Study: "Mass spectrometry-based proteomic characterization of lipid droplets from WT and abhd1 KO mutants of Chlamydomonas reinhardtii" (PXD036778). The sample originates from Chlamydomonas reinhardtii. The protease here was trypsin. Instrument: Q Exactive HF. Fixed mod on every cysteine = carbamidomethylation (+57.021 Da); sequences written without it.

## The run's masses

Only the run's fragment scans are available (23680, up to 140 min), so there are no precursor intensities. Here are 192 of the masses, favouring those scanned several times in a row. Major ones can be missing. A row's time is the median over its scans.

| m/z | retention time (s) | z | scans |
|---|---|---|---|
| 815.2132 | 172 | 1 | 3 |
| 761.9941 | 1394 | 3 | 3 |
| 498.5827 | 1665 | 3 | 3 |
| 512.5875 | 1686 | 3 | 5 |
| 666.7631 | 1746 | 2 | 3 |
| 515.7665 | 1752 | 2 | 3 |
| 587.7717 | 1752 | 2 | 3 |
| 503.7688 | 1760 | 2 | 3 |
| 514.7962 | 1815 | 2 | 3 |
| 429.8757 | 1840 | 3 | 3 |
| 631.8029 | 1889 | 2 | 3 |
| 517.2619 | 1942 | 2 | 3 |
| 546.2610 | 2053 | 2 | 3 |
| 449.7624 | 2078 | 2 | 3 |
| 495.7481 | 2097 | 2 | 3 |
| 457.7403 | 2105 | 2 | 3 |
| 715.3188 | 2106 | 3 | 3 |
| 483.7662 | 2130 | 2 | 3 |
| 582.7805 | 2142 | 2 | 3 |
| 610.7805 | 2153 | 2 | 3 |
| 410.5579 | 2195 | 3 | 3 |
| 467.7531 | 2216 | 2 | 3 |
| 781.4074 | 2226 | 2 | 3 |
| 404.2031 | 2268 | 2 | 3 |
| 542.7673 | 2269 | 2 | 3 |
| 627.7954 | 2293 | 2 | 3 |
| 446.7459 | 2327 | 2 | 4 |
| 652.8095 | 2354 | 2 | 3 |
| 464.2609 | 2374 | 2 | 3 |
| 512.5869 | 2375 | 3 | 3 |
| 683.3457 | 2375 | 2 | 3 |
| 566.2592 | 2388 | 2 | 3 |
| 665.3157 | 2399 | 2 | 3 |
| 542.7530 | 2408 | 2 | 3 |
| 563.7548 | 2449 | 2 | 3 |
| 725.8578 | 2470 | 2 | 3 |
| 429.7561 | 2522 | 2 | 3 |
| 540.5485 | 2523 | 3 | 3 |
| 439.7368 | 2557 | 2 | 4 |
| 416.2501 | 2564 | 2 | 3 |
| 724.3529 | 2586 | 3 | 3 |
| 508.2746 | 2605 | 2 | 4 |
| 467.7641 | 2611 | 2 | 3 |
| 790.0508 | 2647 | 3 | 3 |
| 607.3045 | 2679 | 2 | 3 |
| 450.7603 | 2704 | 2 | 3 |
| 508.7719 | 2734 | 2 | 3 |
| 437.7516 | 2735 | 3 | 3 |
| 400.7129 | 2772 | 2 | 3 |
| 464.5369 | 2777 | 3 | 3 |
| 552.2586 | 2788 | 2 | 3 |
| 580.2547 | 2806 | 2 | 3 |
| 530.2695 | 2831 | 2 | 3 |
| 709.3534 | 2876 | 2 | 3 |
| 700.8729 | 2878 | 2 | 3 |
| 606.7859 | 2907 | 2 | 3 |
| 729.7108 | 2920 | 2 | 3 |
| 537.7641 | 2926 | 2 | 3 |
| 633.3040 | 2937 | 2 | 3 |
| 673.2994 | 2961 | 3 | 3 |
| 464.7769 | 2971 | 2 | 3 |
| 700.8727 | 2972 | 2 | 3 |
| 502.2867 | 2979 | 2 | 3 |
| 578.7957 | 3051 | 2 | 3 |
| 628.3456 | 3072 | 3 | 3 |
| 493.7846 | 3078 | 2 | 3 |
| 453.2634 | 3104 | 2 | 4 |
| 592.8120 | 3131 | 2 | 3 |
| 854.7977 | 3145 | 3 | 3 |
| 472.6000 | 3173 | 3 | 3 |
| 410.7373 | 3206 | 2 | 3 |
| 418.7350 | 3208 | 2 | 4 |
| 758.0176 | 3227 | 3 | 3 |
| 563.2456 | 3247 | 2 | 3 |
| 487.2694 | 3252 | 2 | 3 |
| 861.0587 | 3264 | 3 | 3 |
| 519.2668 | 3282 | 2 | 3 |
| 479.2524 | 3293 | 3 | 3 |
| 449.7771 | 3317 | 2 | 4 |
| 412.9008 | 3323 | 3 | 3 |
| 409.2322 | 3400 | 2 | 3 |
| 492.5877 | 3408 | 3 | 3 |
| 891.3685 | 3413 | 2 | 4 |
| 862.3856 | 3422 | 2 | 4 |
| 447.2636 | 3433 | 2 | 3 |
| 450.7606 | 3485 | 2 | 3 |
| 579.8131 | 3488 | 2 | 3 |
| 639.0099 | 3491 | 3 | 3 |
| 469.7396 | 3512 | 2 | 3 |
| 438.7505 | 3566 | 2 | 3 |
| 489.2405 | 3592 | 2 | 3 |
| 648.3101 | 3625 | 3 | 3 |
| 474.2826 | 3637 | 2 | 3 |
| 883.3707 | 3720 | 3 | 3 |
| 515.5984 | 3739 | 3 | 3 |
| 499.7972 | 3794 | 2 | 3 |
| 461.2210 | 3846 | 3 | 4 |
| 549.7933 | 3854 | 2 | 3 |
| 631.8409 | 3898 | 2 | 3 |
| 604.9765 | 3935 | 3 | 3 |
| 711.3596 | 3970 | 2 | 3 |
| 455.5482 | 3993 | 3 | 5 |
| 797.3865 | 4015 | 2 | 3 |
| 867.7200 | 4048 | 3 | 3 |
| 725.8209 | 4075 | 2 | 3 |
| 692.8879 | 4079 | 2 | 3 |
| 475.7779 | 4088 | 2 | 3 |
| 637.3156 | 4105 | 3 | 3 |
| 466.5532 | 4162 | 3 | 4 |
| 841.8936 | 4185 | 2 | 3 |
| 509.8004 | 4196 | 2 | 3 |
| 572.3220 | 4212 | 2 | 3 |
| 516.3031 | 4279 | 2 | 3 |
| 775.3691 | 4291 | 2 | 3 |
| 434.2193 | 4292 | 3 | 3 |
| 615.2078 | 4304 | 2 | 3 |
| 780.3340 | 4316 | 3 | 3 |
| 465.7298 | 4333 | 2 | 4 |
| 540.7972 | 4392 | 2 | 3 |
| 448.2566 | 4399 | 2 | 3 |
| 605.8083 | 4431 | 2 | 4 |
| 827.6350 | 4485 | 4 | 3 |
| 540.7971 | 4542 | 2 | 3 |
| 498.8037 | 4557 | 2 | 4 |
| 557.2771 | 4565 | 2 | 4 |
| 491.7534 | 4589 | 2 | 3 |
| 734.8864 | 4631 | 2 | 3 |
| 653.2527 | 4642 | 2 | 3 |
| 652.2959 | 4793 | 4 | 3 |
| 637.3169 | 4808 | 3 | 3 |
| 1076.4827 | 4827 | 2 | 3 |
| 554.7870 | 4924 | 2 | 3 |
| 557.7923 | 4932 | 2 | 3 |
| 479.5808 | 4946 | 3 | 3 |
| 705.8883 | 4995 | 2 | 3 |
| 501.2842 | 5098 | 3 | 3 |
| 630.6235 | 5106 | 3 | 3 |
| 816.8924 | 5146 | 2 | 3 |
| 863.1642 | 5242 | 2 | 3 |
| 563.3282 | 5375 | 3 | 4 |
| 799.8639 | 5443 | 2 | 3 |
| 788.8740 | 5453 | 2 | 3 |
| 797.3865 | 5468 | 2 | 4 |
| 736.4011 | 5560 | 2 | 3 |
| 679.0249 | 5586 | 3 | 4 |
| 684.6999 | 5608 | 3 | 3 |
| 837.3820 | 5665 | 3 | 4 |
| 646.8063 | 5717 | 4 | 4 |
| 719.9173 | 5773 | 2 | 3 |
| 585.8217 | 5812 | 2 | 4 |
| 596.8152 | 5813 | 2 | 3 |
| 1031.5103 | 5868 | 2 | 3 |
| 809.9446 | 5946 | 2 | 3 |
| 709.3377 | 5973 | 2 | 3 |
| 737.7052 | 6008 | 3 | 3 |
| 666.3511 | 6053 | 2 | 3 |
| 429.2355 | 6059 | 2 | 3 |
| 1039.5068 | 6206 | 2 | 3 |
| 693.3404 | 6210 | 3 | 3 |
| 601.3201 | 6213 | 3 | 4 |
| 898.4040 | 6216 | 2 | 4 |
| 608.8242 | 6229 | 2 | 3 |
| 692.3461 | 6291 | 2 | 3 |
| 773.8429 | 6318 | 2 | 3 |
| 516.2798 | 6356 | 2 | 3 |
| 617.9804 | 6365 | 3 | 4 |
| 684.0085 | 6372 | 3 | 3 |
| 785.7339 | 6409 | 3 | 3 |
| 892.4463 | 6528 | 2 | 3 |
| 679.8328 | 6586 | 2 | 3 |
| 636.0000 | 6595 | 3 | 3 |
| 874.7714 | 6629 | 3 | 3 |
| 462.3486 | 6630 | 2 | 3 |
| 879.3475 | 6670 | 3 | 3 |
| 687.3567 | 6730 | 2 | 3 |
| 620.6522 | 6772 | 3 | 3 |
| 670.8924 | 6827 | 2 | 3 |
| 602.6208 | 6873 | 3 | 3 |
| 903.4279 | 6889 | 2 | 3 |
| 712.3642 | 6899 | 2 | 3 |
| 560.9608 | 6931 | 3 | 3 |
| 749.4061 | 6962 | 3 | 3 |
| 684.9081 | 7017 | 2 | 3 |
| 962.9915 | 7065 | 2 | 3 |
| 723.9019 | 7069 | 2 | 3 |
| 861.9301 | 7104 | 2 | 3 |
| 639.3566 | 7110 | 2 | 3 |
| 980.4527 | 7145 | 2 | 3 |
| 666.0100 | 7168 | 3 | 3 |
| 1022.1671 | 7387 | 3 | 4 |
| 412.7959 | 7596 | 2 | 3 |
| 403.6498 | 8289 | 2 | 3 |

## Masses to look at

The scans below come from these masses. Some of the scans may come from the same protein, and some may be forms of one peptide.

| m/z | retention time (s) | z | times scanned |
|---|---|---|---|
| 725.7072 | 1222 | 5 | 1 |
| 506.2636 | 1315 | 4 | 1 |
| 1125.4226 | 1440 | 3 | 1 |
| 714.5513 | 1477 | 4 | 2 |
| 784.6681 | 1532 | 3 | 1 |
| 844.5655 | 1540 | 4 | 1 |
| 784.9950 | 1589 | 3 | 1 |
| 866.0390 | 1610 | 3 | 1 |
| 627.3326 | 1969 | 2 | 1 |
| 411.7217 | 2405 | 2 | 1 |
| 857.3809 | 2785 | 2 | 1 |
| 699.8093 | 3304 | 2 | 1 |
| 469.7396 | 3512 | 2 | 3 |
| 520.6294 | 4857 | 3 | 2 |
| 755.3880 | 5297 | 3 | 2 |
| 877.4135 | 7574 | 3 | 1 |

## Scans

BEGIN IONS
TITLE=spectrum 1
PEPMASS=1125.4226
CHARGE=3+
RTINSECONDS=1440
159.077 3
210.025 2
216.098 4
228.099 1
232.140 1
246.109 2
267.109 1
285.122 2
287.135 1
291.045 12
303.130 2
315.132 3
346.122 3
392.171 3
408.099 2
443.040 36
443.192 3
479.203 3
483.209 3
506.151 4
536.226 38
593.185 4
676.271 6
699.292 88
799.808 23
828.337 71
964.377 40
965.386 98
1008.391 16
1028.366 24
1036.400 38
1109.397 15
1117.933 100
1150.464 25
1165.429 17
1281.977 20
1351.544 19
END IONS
Sequence: TGSSQSSCCGQYGSGGSQSCSNGQHEYGSCGR
Match probability: 90%
Protein: Filaggrin-2 (FLG2, Q5D862, Homo sapiens), a common contaminant
Peak identities:
- 1117.93: y21++
- 965.39: y8
- 699.29: y6
- 828.34: y7
- 964.38: y18++
- 536.23: y5
- 1036.40: y20++
- 1150.46: y10
- 799.81: y14++
- 1281.98: y24-NH3++
- 1351.54: y12
- 676.27: y12++
- 506.15: CCGQ internal
- 216.10: SQ internal
- 479.20: y4
- 159.08: b2
- 315.13: b4-H2O
- 392.17: y3
- 443.19: b5-H2O
- 246.11: b3
- 285.12: SSQ-H2O internal
- 303.13: SSQ internal
- 408.10: SCC internal
- 232.14: y2
- 267.11: HE internal
- 228.10: b3-H2O

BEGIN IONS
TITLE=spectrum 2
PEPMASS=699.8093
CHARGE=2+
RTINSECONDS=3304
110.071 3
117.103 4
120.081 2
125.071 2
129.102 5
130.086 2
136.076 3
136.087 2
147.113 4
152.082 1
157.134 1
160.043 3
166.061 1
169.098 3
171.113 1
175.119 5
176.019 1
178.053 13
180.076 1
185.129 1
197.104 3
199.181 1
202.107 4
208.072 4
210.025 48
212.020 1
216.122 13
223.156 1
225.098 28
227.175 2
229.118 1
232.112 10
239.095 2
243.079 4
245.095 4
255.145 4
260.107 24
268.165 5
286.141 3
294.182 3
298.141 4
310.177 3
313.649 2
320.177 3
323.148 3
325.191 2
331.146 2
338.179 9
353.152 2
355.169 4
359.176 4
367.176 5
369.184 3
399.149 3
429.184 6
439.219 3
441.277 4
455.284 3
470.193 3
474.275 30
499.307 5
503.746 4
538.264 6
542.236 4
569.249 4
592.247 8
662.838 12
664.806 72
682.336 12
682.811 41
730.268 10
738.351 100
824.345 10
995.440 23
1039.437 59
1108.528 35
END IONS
Sequence: VCVADDPAMEYK as its M+1 isotope
Match probability: 99%
Protein: PPM-type phosphatase domain-containing protein (CHLRE_04g212300v5, A0A2K3DTX8)
Peak identities:
- 738.35: y6
- 1039.44: y9
- 260.11: b2
- 232.11: a2
- 592.25: PAMEY internal
- 429.18: PAME internal
- 129.10: y1-H2O
- 147.11: y1
- 359.18: b3
- 439.22: y3
- 136.08: immonium Y
- 286.14: VAD internal
- 310.18: y2
- 399.15: ADDP internal
- 130.09: y1-NH3
- 331.15: CVA internal

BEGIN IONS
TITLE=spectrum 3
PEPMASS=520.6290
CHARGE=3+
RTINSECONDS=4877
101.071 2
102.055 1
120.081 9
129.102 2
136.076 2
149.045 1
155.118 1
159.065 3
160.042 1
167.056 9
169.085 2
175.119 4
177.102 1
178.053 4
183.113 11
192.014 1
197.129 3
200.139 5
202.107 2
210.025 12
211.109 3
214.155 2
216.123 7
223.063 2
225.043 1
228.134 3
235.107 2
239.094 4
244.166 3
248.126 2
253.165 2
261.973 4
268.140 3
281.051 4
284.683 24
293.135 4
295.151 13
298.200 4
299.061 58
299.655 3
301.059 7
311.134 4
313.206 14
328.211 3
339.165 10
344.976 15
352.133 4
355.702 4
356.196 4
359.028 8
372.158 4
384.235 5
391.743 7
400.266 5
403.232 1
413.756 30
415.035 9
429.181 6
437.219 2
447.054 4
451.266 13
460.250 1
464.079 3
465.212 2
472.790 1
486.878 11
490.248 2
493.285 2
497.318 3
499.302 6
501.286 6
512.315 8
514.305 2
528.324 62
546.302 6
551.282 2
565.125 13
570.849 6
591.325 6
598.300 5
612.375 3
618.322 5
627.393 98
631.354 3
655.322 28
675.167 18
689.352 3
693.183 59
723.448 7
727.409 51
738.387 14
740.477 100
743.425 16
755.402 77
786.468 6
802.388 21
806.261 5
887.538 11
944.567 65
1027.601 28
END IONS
Sequence: QVQIM[Oxidation]GFLVQRPK
Match probability: 99%
Protein: Ribulose bisphosphate carboxylase small subunit, chloroplastic 1 (RBCS1, P00873) (or a close relative)
Peak identities:
- 740.48: y6
- 627.39: y5
- 944.57: y8
- 528.32: y4
- 655.32: b6-H2O
- 1027.60: y9-CH4SO
- 802.39: b7-H2O
- 451.27: b4-H2O
- 887.54: y7
- 339.17: b3-NH3
- 120.08: immonium F
- 723.45: y6-NH3
- 546.30: y9++
- 384.24: VQR internal
- 598.30: b5-H2O
- 400.27: y3
- 200.14: a2
- 352.13: M[Oxidation]GF internal
- 356.20: b3
- 211.11: b2-NH3
- 244.17: y2
- 228.13: b2
- 497.32: LVQR internal
- 514.31: y9-CH4SO++
- 101.07: a1
- 129.10: y1-H2O
- 472.79: y8++

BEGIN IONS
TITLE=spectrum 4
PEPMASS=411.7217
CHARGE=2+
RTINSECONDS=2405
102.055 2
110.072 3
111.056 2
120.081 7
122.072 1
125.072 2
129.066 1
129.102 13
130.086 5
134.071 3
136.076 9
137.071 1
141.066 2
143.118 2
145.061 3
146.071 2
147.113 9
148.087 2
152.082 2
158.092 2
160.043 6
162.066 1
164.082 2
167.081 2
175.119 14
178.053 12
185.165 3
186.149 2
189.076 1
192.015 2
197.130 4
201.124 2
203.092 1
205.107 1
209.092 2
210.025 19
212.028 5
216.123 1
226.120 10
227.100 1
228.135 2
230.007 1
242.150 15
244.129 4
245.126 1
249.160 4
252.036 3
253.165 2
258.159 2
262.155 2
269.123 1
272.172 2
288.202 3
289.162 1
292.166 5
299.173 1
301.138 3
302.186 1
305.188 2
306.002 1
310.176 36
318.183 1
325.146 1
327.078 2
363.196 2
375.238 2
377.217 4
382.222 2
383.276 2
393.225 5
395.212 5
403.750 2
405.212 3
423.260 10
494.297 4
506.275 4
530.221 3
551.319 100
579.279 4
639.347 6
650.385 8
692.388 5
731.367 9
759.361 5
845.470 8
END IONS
Sequence: DGVGALYK
Match probability: 99%
Protein: Mitochondrial substrate carrier protein (CHLRE_16g672650v5, A0A2K3CVN0)
Peak identities:
- 551.32: y5
- 310.18: y2
- 242.15: GAL internal
- 129.10: y1-H2O
- 423.26: y3
- 136.08: immonium Y
- 147.11: y1
- 650.39: y6
- 292.17: y2-H2O
- 130.09: y1-NH3
- 494.30: y4
- 244.13: a3
- 145.06: a2
- 405.21: GALY internal
- 228.14: VGA internal
- 129.07: GA internal

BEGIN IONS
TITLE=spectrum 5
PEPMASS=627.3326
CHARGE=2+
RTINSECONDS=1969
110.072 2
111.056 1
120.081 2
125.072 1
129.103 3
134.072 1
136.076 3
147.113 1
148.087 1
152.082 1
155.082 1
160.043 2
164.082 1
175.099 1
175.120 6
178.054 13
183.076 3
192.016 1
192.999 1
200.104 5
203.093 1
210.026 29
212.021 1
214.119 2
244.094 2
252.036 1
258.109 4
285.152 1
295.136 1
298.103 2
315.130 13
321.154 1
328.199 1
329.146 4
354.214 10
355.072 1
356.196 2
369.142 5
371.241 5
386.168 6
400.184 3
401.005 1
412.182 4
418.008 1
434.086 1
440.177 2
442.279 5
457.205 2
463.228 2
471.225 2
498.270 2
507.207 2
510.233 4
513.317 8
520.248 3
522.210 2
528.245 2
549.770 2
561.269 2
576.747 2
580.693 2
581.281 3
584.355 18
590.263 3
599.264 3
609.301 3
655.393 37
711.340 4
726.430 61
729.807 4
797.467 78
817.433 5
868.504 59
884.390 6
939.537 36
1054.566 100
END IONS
Sequence: AQDAAAAAAAAPVR
Match probability: 99%
Protein: PPM-type phosphatase domain-containing protein (CHLRE_04g212300v5, A0A2K3DTX8)
Peak identities:
- 1054.57: y12
- 797.47: y9
- 726.43: y8
- 868.50: y10
- 655.39: y7
- 939.54: y11
- 584.36: y6
- 315.13: b3
- 354.21: y3-NH3
- 513.32: y5
- 386.17: b4
- 175.12: y1
- 442.28: y4
- 371.24: y3
- 369.14: b4-NH3
- 200.10: b2
- 258.11: DAA internal
- 329.15: DAAA internal
- 510.23: b6-H2O
- 183.08: b2-NH3
- 528.25: b6
- 440.18: b5-NH3
- 244.09: QD internal
- 457.21: b5
- 214.12: AAA internal
- 298.10: b3-NH3
- 328.20: y7++

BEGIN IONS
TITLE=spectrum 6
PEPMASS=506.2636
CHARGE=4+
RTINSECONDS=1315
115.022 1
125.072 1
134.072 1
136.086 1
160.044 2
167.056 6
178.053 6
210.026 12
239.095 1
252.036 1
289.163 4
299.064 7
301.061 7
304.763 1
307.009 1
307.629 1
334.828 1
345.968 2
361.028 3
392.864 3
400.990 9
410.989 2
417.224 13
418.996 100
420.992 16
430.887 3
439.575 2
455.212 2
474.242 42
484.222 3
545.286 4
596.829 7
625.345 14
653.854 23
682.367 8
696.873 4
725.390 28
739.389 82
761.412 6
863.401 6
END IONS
Sequence: VRLTPSRPGGGGGGGGGGAGGAGGR
Match probability: 90%
Protein: PPM-type phosphatase domain-containing protein (CHLRE_04g212300v5, A0A2K3DTX8)
Peak identities:
- 739.39: b18++
- 474.24: y6
- 653.85: b15++
- 625.35: b14++
- 417.22: y5
- 682.37: b16++
- 596.83: b13++
- 545.29: y7
- 289.16: y3

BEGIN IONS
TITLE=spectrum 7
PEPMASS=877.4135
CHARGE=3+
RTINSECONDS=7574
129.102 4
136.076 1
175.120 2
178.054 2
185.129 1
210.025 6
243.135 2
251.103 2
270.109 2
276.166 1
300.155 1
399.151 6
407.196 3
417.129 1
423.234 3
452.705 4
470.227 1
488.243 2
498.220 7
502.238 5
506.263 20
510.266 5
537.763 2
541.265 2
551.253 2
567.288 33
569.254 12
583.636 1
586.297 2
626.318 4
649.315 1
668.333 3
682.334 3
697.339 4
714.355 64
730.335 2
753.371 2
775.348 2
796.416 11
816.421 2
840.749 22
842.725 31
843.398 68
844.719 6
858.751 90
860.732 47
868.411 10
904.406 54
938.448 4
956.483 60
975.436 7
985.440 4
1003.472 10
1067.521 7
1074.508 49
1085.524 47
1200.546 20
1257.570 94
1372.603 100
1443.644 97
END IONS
Sequence: DYKVPGDEVALADGDELEFGSFTR
Match probability: 99%
Protein: PPM-type phosphatase domain-containing protein (CHLRE_04g212300v5, A0A2K3DTX8)
Peak identities:
- 1372.60: y12
- 1443.64: y13
- 1257.57: y11
- 843.40: y7
- 714.36: y6
- 956.48: y8
- 904.41: b8
- 1074.51: b10
- 1085.52: y9
- 567.29: y5
- 506.26: b4
- 1200.55: y10
- 569.25: PGDEVA internal
- 1003.47: b9
- 498.22: PGDEV internal
- 1067.52: y9-H2O
- 399.15: PGDE internal
- 502.24: b9++
- 510.27: y4
- 452.71: b8++
- 423.23: y3
- 407.20: b3
- 175.12: y1
- 270.11: PGD internal
- 537.76: b10++
- 251.10: a2
- 243.14: EL internal
- 470.23: y8-NH3++
- 185.13: AL internal
- 276.17: y2
- 300.16: EVA internal
- 136.08: immonium Y

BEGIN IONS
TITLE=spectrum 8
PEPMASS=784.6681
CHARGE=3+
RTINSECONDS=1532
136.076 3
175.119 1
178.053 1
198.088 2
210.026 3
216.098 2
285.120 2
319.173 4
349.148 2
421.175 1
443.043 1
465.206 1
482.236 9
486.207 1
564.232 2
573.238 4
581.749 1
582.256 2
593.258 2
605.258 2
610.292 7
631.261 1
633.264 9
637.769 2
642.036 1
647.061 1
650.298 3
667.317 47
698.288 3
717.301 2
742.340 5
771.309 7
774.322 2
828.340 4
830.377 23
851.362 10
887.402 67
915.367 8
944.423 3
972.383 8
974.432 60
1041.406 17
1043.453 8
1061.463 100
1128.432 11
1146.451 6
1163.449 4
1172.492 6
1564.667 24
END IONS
Sequence: QSSYGQHGSGSSQSSGYGQYGSR
Match probability: 99%
Protein: Filaggrin-2 (FLG2, Q5D862, Homo sapiens), a common contaminant
Peak identities:
- 1061.46: y10
- 887.40: y8
- 974.43: y9
- 667.32: y6
- 1564.67: y16
- 830.38: y7
- 851.36: y17++
- 482.24: y4
- 633.26: b6-H2O
- 1043.45: y10-H2O
- 915.37: b9-NH3
- 972.38: b10-NH3
- 610.29: y5
- 771.31: b7-NH3
- 1146.45: b12-NH3
- 1172.49: y11-NH3
- 319.17: y3
- 573.24: b12-H2O++
- 136.08: immonium Y
- 216.10: b2
- 774.32: y16-NH3++
- 349.15: YGQ internal
- 198.09: b2-H2O
- 285.12: b3-H2O
- 486.21: b10-H2O++
- 175.12: y1
- 465.21: y4-NH3

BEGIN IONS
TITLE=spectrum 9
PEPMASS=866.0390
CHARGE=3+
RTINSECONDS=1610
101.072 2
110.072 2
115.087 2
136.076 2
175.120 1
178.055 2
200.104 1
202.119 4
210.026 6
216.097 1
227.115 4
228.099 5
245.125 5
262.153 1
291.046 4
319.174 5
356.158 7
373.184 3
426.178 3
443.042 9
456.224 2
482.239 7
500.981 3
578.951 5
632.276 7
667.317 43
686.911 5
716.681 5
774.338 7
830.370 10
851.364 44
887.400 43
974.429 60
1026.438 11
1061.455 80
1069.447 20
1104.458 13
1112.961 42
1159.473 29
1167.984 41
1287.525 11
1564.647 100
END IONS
Against scan 8, the neutral mass is about 244.11 Da heavier. The peaks in common include that scan's y4, y6, y7, y8, y9, y10, y16 and y17++.
Sequence: SR[Deamidated]QSSYGQHGSGSSQSSGYGQYGSR
Match probability: 70%
Lower-ranked matches: SRQSSYGQ[Deamidated]HGSGSSQSSGYGQYGSR [15%]; SRQ[Deamidated]SSYGQHGSGSSQSSGYGQYGSR [10%]
Protein: Filaggrin-2 (FLG2, Q5D862, Homo sapiens), a common contaminant
Peak identities for the leading candidate:
- 1564.65: y16
- 1061.46: y10
- 974.43: y9
- 851.36: y17++
- 667.32: y6
- 887.40: y8
- 1167.98: b23++
- 1159.47: b11-NH3
- 830.37: y7
- 482.24: y4
- 356.16: b3-NH3
- 319.17: y3
- 228.10: b2-NH3
- 245.13: b2
- 227.12: b2-H2O
- 373.18: b3
- 110.07: immonium H
- 136.08: immonium Y
- 101.07: immonium Q
- 216.10: QS internal
- 262.15: y2
- 175.12: y1

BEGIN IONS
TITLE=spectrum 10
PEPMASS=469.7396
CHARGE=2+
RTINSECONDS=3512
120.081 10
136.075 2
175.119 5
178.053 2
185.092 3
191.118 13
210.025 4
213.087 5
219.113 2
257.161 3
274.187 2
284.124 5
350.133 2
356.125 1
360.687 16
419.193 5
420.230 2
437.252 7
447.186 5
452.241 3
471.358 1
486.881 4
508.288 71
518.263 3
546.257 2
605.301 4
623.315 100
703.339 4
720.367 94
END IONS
Sequence: AFPDAYVR
Match probability: 99%
Protein: Ribulose bisphosphate carboxylase small subunit, chloroplastic 1 (RBCS1, P00873) (or a close relative)
Peak identities:
- 623.32: y5
- 720.37: y6
- 508.29: y4
- 360.69: y6++
- 191.12: a2
- 120.08: immonium F
- 437.25: y3
- 447.19: PDAY internal
- 175.12: y1
- 213.09: PD internal
- 284.12: PDA internal
- 605.30: y5-H2O
- 703.34: y6-NH3
- 257.16: y2-NH3
- 185.09: PD-CO internal
- 136.08: immonium Y
- 350.13: DAY internal
- 219.11: b2
- 274.19: y2
- 546.26: PDAYV internal

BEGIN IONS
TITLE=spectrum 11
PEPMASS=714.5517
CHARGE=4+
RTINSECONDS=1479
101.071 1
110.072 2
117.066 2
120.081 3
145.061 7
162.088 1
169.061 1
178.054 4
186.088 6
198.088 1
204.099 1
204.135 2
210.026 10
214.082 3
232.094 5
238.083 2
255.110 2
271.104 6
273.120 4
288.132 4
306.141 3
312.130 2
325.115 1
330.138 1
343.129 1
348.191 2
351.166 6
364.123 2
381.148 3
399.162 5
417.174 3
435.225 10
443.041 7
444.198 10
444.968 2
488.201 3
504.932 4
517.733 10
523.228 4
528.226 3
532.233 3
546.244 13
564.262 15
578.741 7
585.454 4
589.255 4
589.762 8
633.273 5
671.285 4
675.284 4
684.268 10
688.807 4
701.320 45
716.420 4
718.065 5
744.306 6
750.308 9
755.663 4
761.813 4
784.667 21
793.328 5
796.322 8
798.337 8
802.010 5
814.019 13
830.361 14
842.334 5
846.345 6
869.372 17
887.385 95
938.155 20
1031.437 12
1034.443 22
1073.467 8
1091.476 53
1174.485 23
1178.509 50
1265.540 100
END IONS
Sequence: SGSGQSSGFGQHGSGSGQSSGFGQ[Deamidated]HESGSGK
Match probability: 98%
Protein: Filaggrin-2 (FLG2, Q5D862, Homo sapiens), a common contaminant
Peak identities:
- 1265.54: y13
- 887.39: y9
- 1091.48: y11
- 1178.51: y12
- 701.32: y7
- 1174.49: b13
- 1034.44: y10
- 784.67: y25+++
- 869.37: y9-H2O
- 564.26: y6
- 830.36: y8
- 546.24: y11++
- 517.73: y10++
- 444.20: y9++
- 435.23: y5
- 1073.47: y11-H2O
- 589.76: y12++
- 145.06: b2
- 578.74: b13-H2O++
- 351.17: y7++
- 186.09: GQ internal
- 271.10: b4-H2O
- 399.16: b5-H2O
- 232.09: b3
- 633.27: y13++
- 755.66: y24+++
- 273.12: SGQ internal
- 417.17: b5
- 214.08: b3-H2O
- 532.23: y17+++
- 120.08: immonium F
- 110.07: immonium H
- 204.14: y2
- 255.11: SGQ-H2O internal
- 348.19: y4
- 117.07: a2
- 101.07: immonium Q
- 204.10: a3

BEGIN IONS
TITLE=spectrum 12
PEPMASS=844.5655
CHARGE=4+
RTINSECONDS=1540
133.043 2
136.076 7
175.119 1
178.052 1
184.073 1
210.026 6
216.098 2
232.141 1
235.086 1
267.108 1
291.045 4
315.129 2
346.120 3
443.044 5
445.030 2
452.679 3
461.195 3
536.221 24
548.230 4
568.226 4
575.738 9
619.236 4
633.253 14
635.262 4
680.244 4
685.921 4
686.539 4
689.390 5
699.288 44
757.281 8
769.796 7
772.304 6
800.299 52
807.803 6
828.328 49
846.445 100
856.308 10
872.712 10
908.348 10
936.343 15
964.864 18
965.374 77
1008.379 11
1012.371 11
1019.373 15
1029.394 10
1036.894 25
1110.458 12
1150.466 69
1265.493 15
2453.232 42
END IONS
Compared with scan 1, the neutral mass is about 0.99 Da heavier. Recurring here: that scan's y2, y5, y6, y7 and y10. Moved by the same mass, divided by the ion's charge: scan 1's y14++ to 800.30, y18++ to 964.86, y20++ to 1036.89.
Sequence: TGSSQSSCCGQYGSGGSQSCSN[Deamidated]GQHEYGSCGR
Match probability: 99%
Protein: Filaggrin-2 (FLG2, Q5D862, Homo sapiens), a common contaminant
Peak identities:
- 1150.47: y10
- 800.30: y14++
- 828.33: y7
- 699.29: y6
- 1036.89: y20++
- 536.22: y5
- 964.86: y18++
- 1265.49: y11
- 936.34: y17++
- 633.25: y11++
- 1008.38: y19++
- 575.74: y10++
- 136.08: immonium Y
- 548.23: b6
- 635.26: b7
- 346.12: CGQ internal
- 461.20: b5
- 315.13: b4-H2O
- 133.04: immonium C(cam)
- 216.10: SQ internal
- 232.14: y2
- 267.11: HE internal
- 175.12: y1

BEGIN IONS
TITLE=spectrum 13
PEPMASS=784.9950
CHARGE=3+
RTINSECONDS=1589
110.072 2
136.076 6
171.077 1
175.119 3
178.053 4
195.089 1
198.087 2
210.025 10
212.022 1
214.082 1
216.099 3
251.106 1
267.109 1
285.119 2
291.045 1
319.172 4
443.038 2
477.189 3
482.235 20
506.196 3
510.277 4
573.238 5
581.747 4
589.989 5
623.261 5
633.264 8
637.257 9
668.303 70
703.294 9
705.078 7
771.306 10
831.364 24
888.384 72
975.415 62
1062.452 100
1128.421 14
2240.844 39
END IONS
Against scan 8, the neutral mass is about 0.98 Da heavier. Recurring here: that scan's b2, y1, y3 and y4. Moved by the same mass: that scan's y6 to 668.30, y7 to 831.36, y8 to 888.38, y9 to 975.42, y10 to 1062.45.
Sequence: QSSYGQHGSGSSQSSGYGQ[Deamidated]YGSR
Match probability: 90%
Protein: Filaggrin-2 (FLG2, Q5D862, Homo sapiens), a common contaminant
Peak identities:
- 1062.45: y10
- 888.38: y8
- 668.30: y6
- 975.42: y9
- 831.36: y7
- 482.24: y4
- 771.31: b7-NH3
- 637.26: b13-H2O++
- 633.26: b6-H2O
- 136.08: immonium Y
- 573.24: b12-H2O++
- 319.17: y3
- 216.10: b2
- 175.12: y1
- 285.12: b3-H2O
- 110.07: immonium H
- 198.09: b2-H2O
- 195.09: HG internal

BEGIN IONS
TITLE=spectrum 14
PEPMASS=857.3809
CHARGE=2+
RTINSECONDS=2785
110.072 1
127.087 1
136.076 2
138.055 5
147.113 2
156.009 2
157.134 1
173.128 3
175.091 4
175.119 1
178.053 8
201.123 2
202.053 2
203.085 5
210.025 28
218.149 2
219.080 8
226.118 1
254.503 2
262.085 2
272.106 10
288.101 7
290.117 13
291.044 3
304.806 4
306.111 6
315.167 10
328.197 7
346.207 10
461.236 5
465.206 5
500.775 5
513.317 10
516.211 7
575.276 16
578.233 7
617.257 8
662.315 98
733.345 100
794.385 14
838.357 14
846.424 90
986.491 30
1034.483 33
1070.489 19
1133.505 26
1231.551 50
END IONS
Sequence: AM[Oxidation]SLNM[Oxidation]GMLASNDQAK
Match probability: 99%
Protein: Mitochondrial substrate carrier protein (CHLRE_16g672650v5, A0A2K3CVN0)
Peak identities:
- 733.35: y7
- 662.32: y6
- 846.42: y8
- 1034.48: y10
- 575.28: y5
- 346.21: y3
- 315.17: SLN internal
- 219.08: b2
- 328.20: y3-H2O
- 516.21: b5-NH3
- 288.10: b3-H2O
- 306.11: b3
- 461.24: y4
- 262.09: NM[Oxidation] internal
- 218.15: y2
- 147.11: y1
- 201.12: y2-NH3

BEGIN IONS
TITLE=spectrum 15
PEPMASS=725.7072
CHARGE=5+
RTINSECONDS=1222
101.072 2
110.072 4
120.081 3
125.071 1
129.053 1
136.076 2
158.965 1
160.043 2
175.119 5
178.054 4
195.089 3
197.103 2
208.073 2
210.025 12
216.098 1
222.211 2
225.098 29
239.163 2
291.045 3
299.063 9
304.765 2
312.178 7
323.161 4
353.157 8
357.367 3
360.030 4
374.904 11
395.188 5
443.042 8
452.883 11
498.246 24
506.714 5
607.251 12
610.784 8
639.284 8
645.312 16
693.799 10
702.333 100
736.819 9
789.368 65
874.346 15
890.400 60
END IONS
Sequence: SHQSSYGQHGSGSSQSSGYGQHGSSSGQTSGFGQ[Deamidated]HR
Match probability: 85%
Lower-ranked matches: something else [15%]
Protein: Filaggrin-2 (FLG2, Q5D862, Homo sapiens), a common contaminant
Peak identities:
- 702.33: y6
- 789.37: y7
- 890.40: y8
- 225.10: b2
- 498.25: y4
- 645.31: y5
- 607.25: b12++
- 353.16: b3
- 312.18: y2
- 395.19: y7++
- 175.12: y1
- 506.71: b9++
- 323.16: y5++
- 110.07: immonium H
- 120.08: immonium F
- 195.09: HG internal
- 197.10: a2
- 101.07: immonium Q
- 136.08: immonium Y
- 216.10: QS internal

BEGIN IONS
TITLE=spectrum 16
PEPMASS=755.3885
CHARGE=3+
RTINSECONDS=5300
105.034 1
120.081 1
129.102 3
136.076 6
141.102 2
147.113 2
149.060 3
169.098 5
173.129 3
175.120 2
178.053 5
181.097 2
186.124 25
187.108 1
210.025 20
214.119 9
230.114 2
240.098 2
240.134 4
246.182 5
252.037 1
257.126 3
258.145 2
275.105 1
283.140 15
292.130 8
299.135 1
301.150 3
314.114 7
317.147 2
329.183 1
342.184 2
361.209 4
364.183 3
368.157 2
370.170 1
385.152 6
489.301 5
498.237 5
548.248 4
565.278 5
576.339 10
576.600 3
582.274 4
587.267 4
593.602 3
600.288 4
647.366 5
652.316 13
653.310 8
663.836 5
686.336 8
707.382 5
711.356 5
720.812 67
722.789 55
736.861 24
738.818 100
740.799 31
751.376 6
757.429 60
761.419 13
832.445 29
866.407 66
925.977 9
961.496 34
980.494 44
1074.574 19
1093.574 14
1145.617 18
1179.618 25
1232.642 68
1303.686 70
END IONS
Sequence: NVSIYQQQASALEANASKDVK
Match probability: 99%
Protein: Malate dehydrogenase (CHLRE_02g145800v5, A0A2K3E3Q0)
Peak identities:
- 1303.69: b12
- 1232.64: y12
- 961.50: y9
- 832.45: y8
- 186.12: a2
- 1074.57: y10
- 1145.62: y11
- 283.14: b3-H2O
- 761.42: y7
- 576.34: y5
- 214.12: b2
- 925.98: y17++
- 136.08: immonium Y
- 246.18: y2
- 489.30: y4
- 647.37: y6
- 707.38: y14-H2O++
- 548.25: YQQQ internal
- 361.21: y3
- 257.13: ANA internal
- 129.10: y1-H2O
- 301.15: b3
- 147.11: y1
- 230.11: ASA internal
Apparently also in the isolation window: VSAASLLDVSTTTDK/2 at m/z 754.39, with b2 187.11, b3 258.15, b4 329.18, y6 652.32, y8 866.41, y11 1179.62

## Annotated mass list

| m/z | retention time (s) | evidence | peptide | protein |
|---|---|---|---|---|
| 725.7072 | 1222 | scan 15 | SHQSSYGQHGSGSSQSSGYGQHGSSSGQTSGFGQ[Deamidated]HR | FLG2 of Homo sapiens, a contaminant |
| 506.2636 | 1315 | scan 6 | VRLTPSRPGGGGGGGGGGAGGAGGR | PPM-type phosphatase domain-containing protein (A0A2K3DTX8) |
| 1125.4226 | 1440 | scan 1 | TGSSQSSCCGQYGSGGSQSCSNGQHEYGSCGR | FLG2 of Homo sapiens, a contaminant |
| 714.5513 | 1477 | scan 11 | SGSGQSSGFGQHGSGSGQSSGFGQ[Deamidated]HESGSGK | FLG2 of Homo sapiens, a contaminant |
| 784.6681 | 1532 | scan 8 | QSSYGQHGSGSSQSSGYGQYGSR | FLG2 of Homo sapiens, a contaminant |
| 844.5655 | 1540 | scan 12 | TGSSQSSCCGQYGSGGSQSCSN[Deamidated]GQHEYGSCGR | FLG2 of Homo sapiens, a contaminant |
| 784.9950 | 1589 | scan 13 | QSSYGQHGSGSSQSSGYGQ[Deamidated]YGSR | FLG2 of Homo sapiens, a contaminant |
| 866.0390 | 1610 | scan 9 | SR[Deamidated]QSSYGQHGSGSSQSSGYGQYGSR (site uncertain) | FLG2 of Homo sapiens, a contaminant |
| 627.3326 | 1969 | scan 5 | AQDAAAAAAAAPVR | PPM-type phosphatase domain-containing protein (A0A2K3DTX8) |
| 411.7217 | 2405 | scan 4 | DGVGALYK | Mitochondrial substrate carrier protein (A0A2K3CVN0) |
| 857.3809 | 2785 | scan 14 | AM[Oxidation]SLNM[Oxidation]GMLASNDQAK | Mitochondrial substrate carrier protein (A0A2K3CVN0) |
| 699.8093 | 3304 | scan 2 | VCVADDPAMEYK as its M+1 isotope | PPM-type phosphatase domain-containing protein (A0A2K3DTX8) |
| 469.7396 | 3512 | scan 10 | AFPDAYVR | RBCS1 (or a close relative) |
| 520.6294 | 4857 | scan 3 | QVQIM[Oxidation]GFLVQRPK | RBCS1 (or a close relative) |
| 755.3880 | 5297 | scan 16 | NVSIYQQQASALEANASKDVK | Malate dehydrogenase (A0A2K3E3Q0) |
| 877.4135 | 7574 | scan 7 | DYKVPGDEVALADGDELEFGSFTR | PPM-type phosphatase domain-containing protein (A0A2K3DTX8) |

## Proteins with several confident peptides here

- Scans 1, 8, 9, 11, 12, 13 and 15: 5 peptides of Filaggrin-2 (FLG2, Q5D862, Homo sapiens), a common contaminant. These scans cover residues 372-403, 538-562, 840-875 and 953-983 of its 2391 residues.
- Scans 2, 5, 6 and 7: 4 peptides of PPM-type phosphatase domain-containing protein (CHLRE_04g212300v5, A0A2K3DTX8). These scans cover residues 428-439, 493-516, 519-543 and 773-786 of its 1080 residues.
- Scans 3 and 10: 2 peptides of Ribulose bisphosphate carboxylase small subunit, chloroplastic 1 (RBCS1, P00873). These scans cover residues 144-151 and 160-172 of its 185 residues. Each could also come from a close relative.
- Scans 4 and 14: 2 peptides of Mitochondrial substrate carrier protein (CHLRE_16g672650v5, A0A2K3CVN0). These scans cover residues 36-43 and 153-168 of its 275 residues.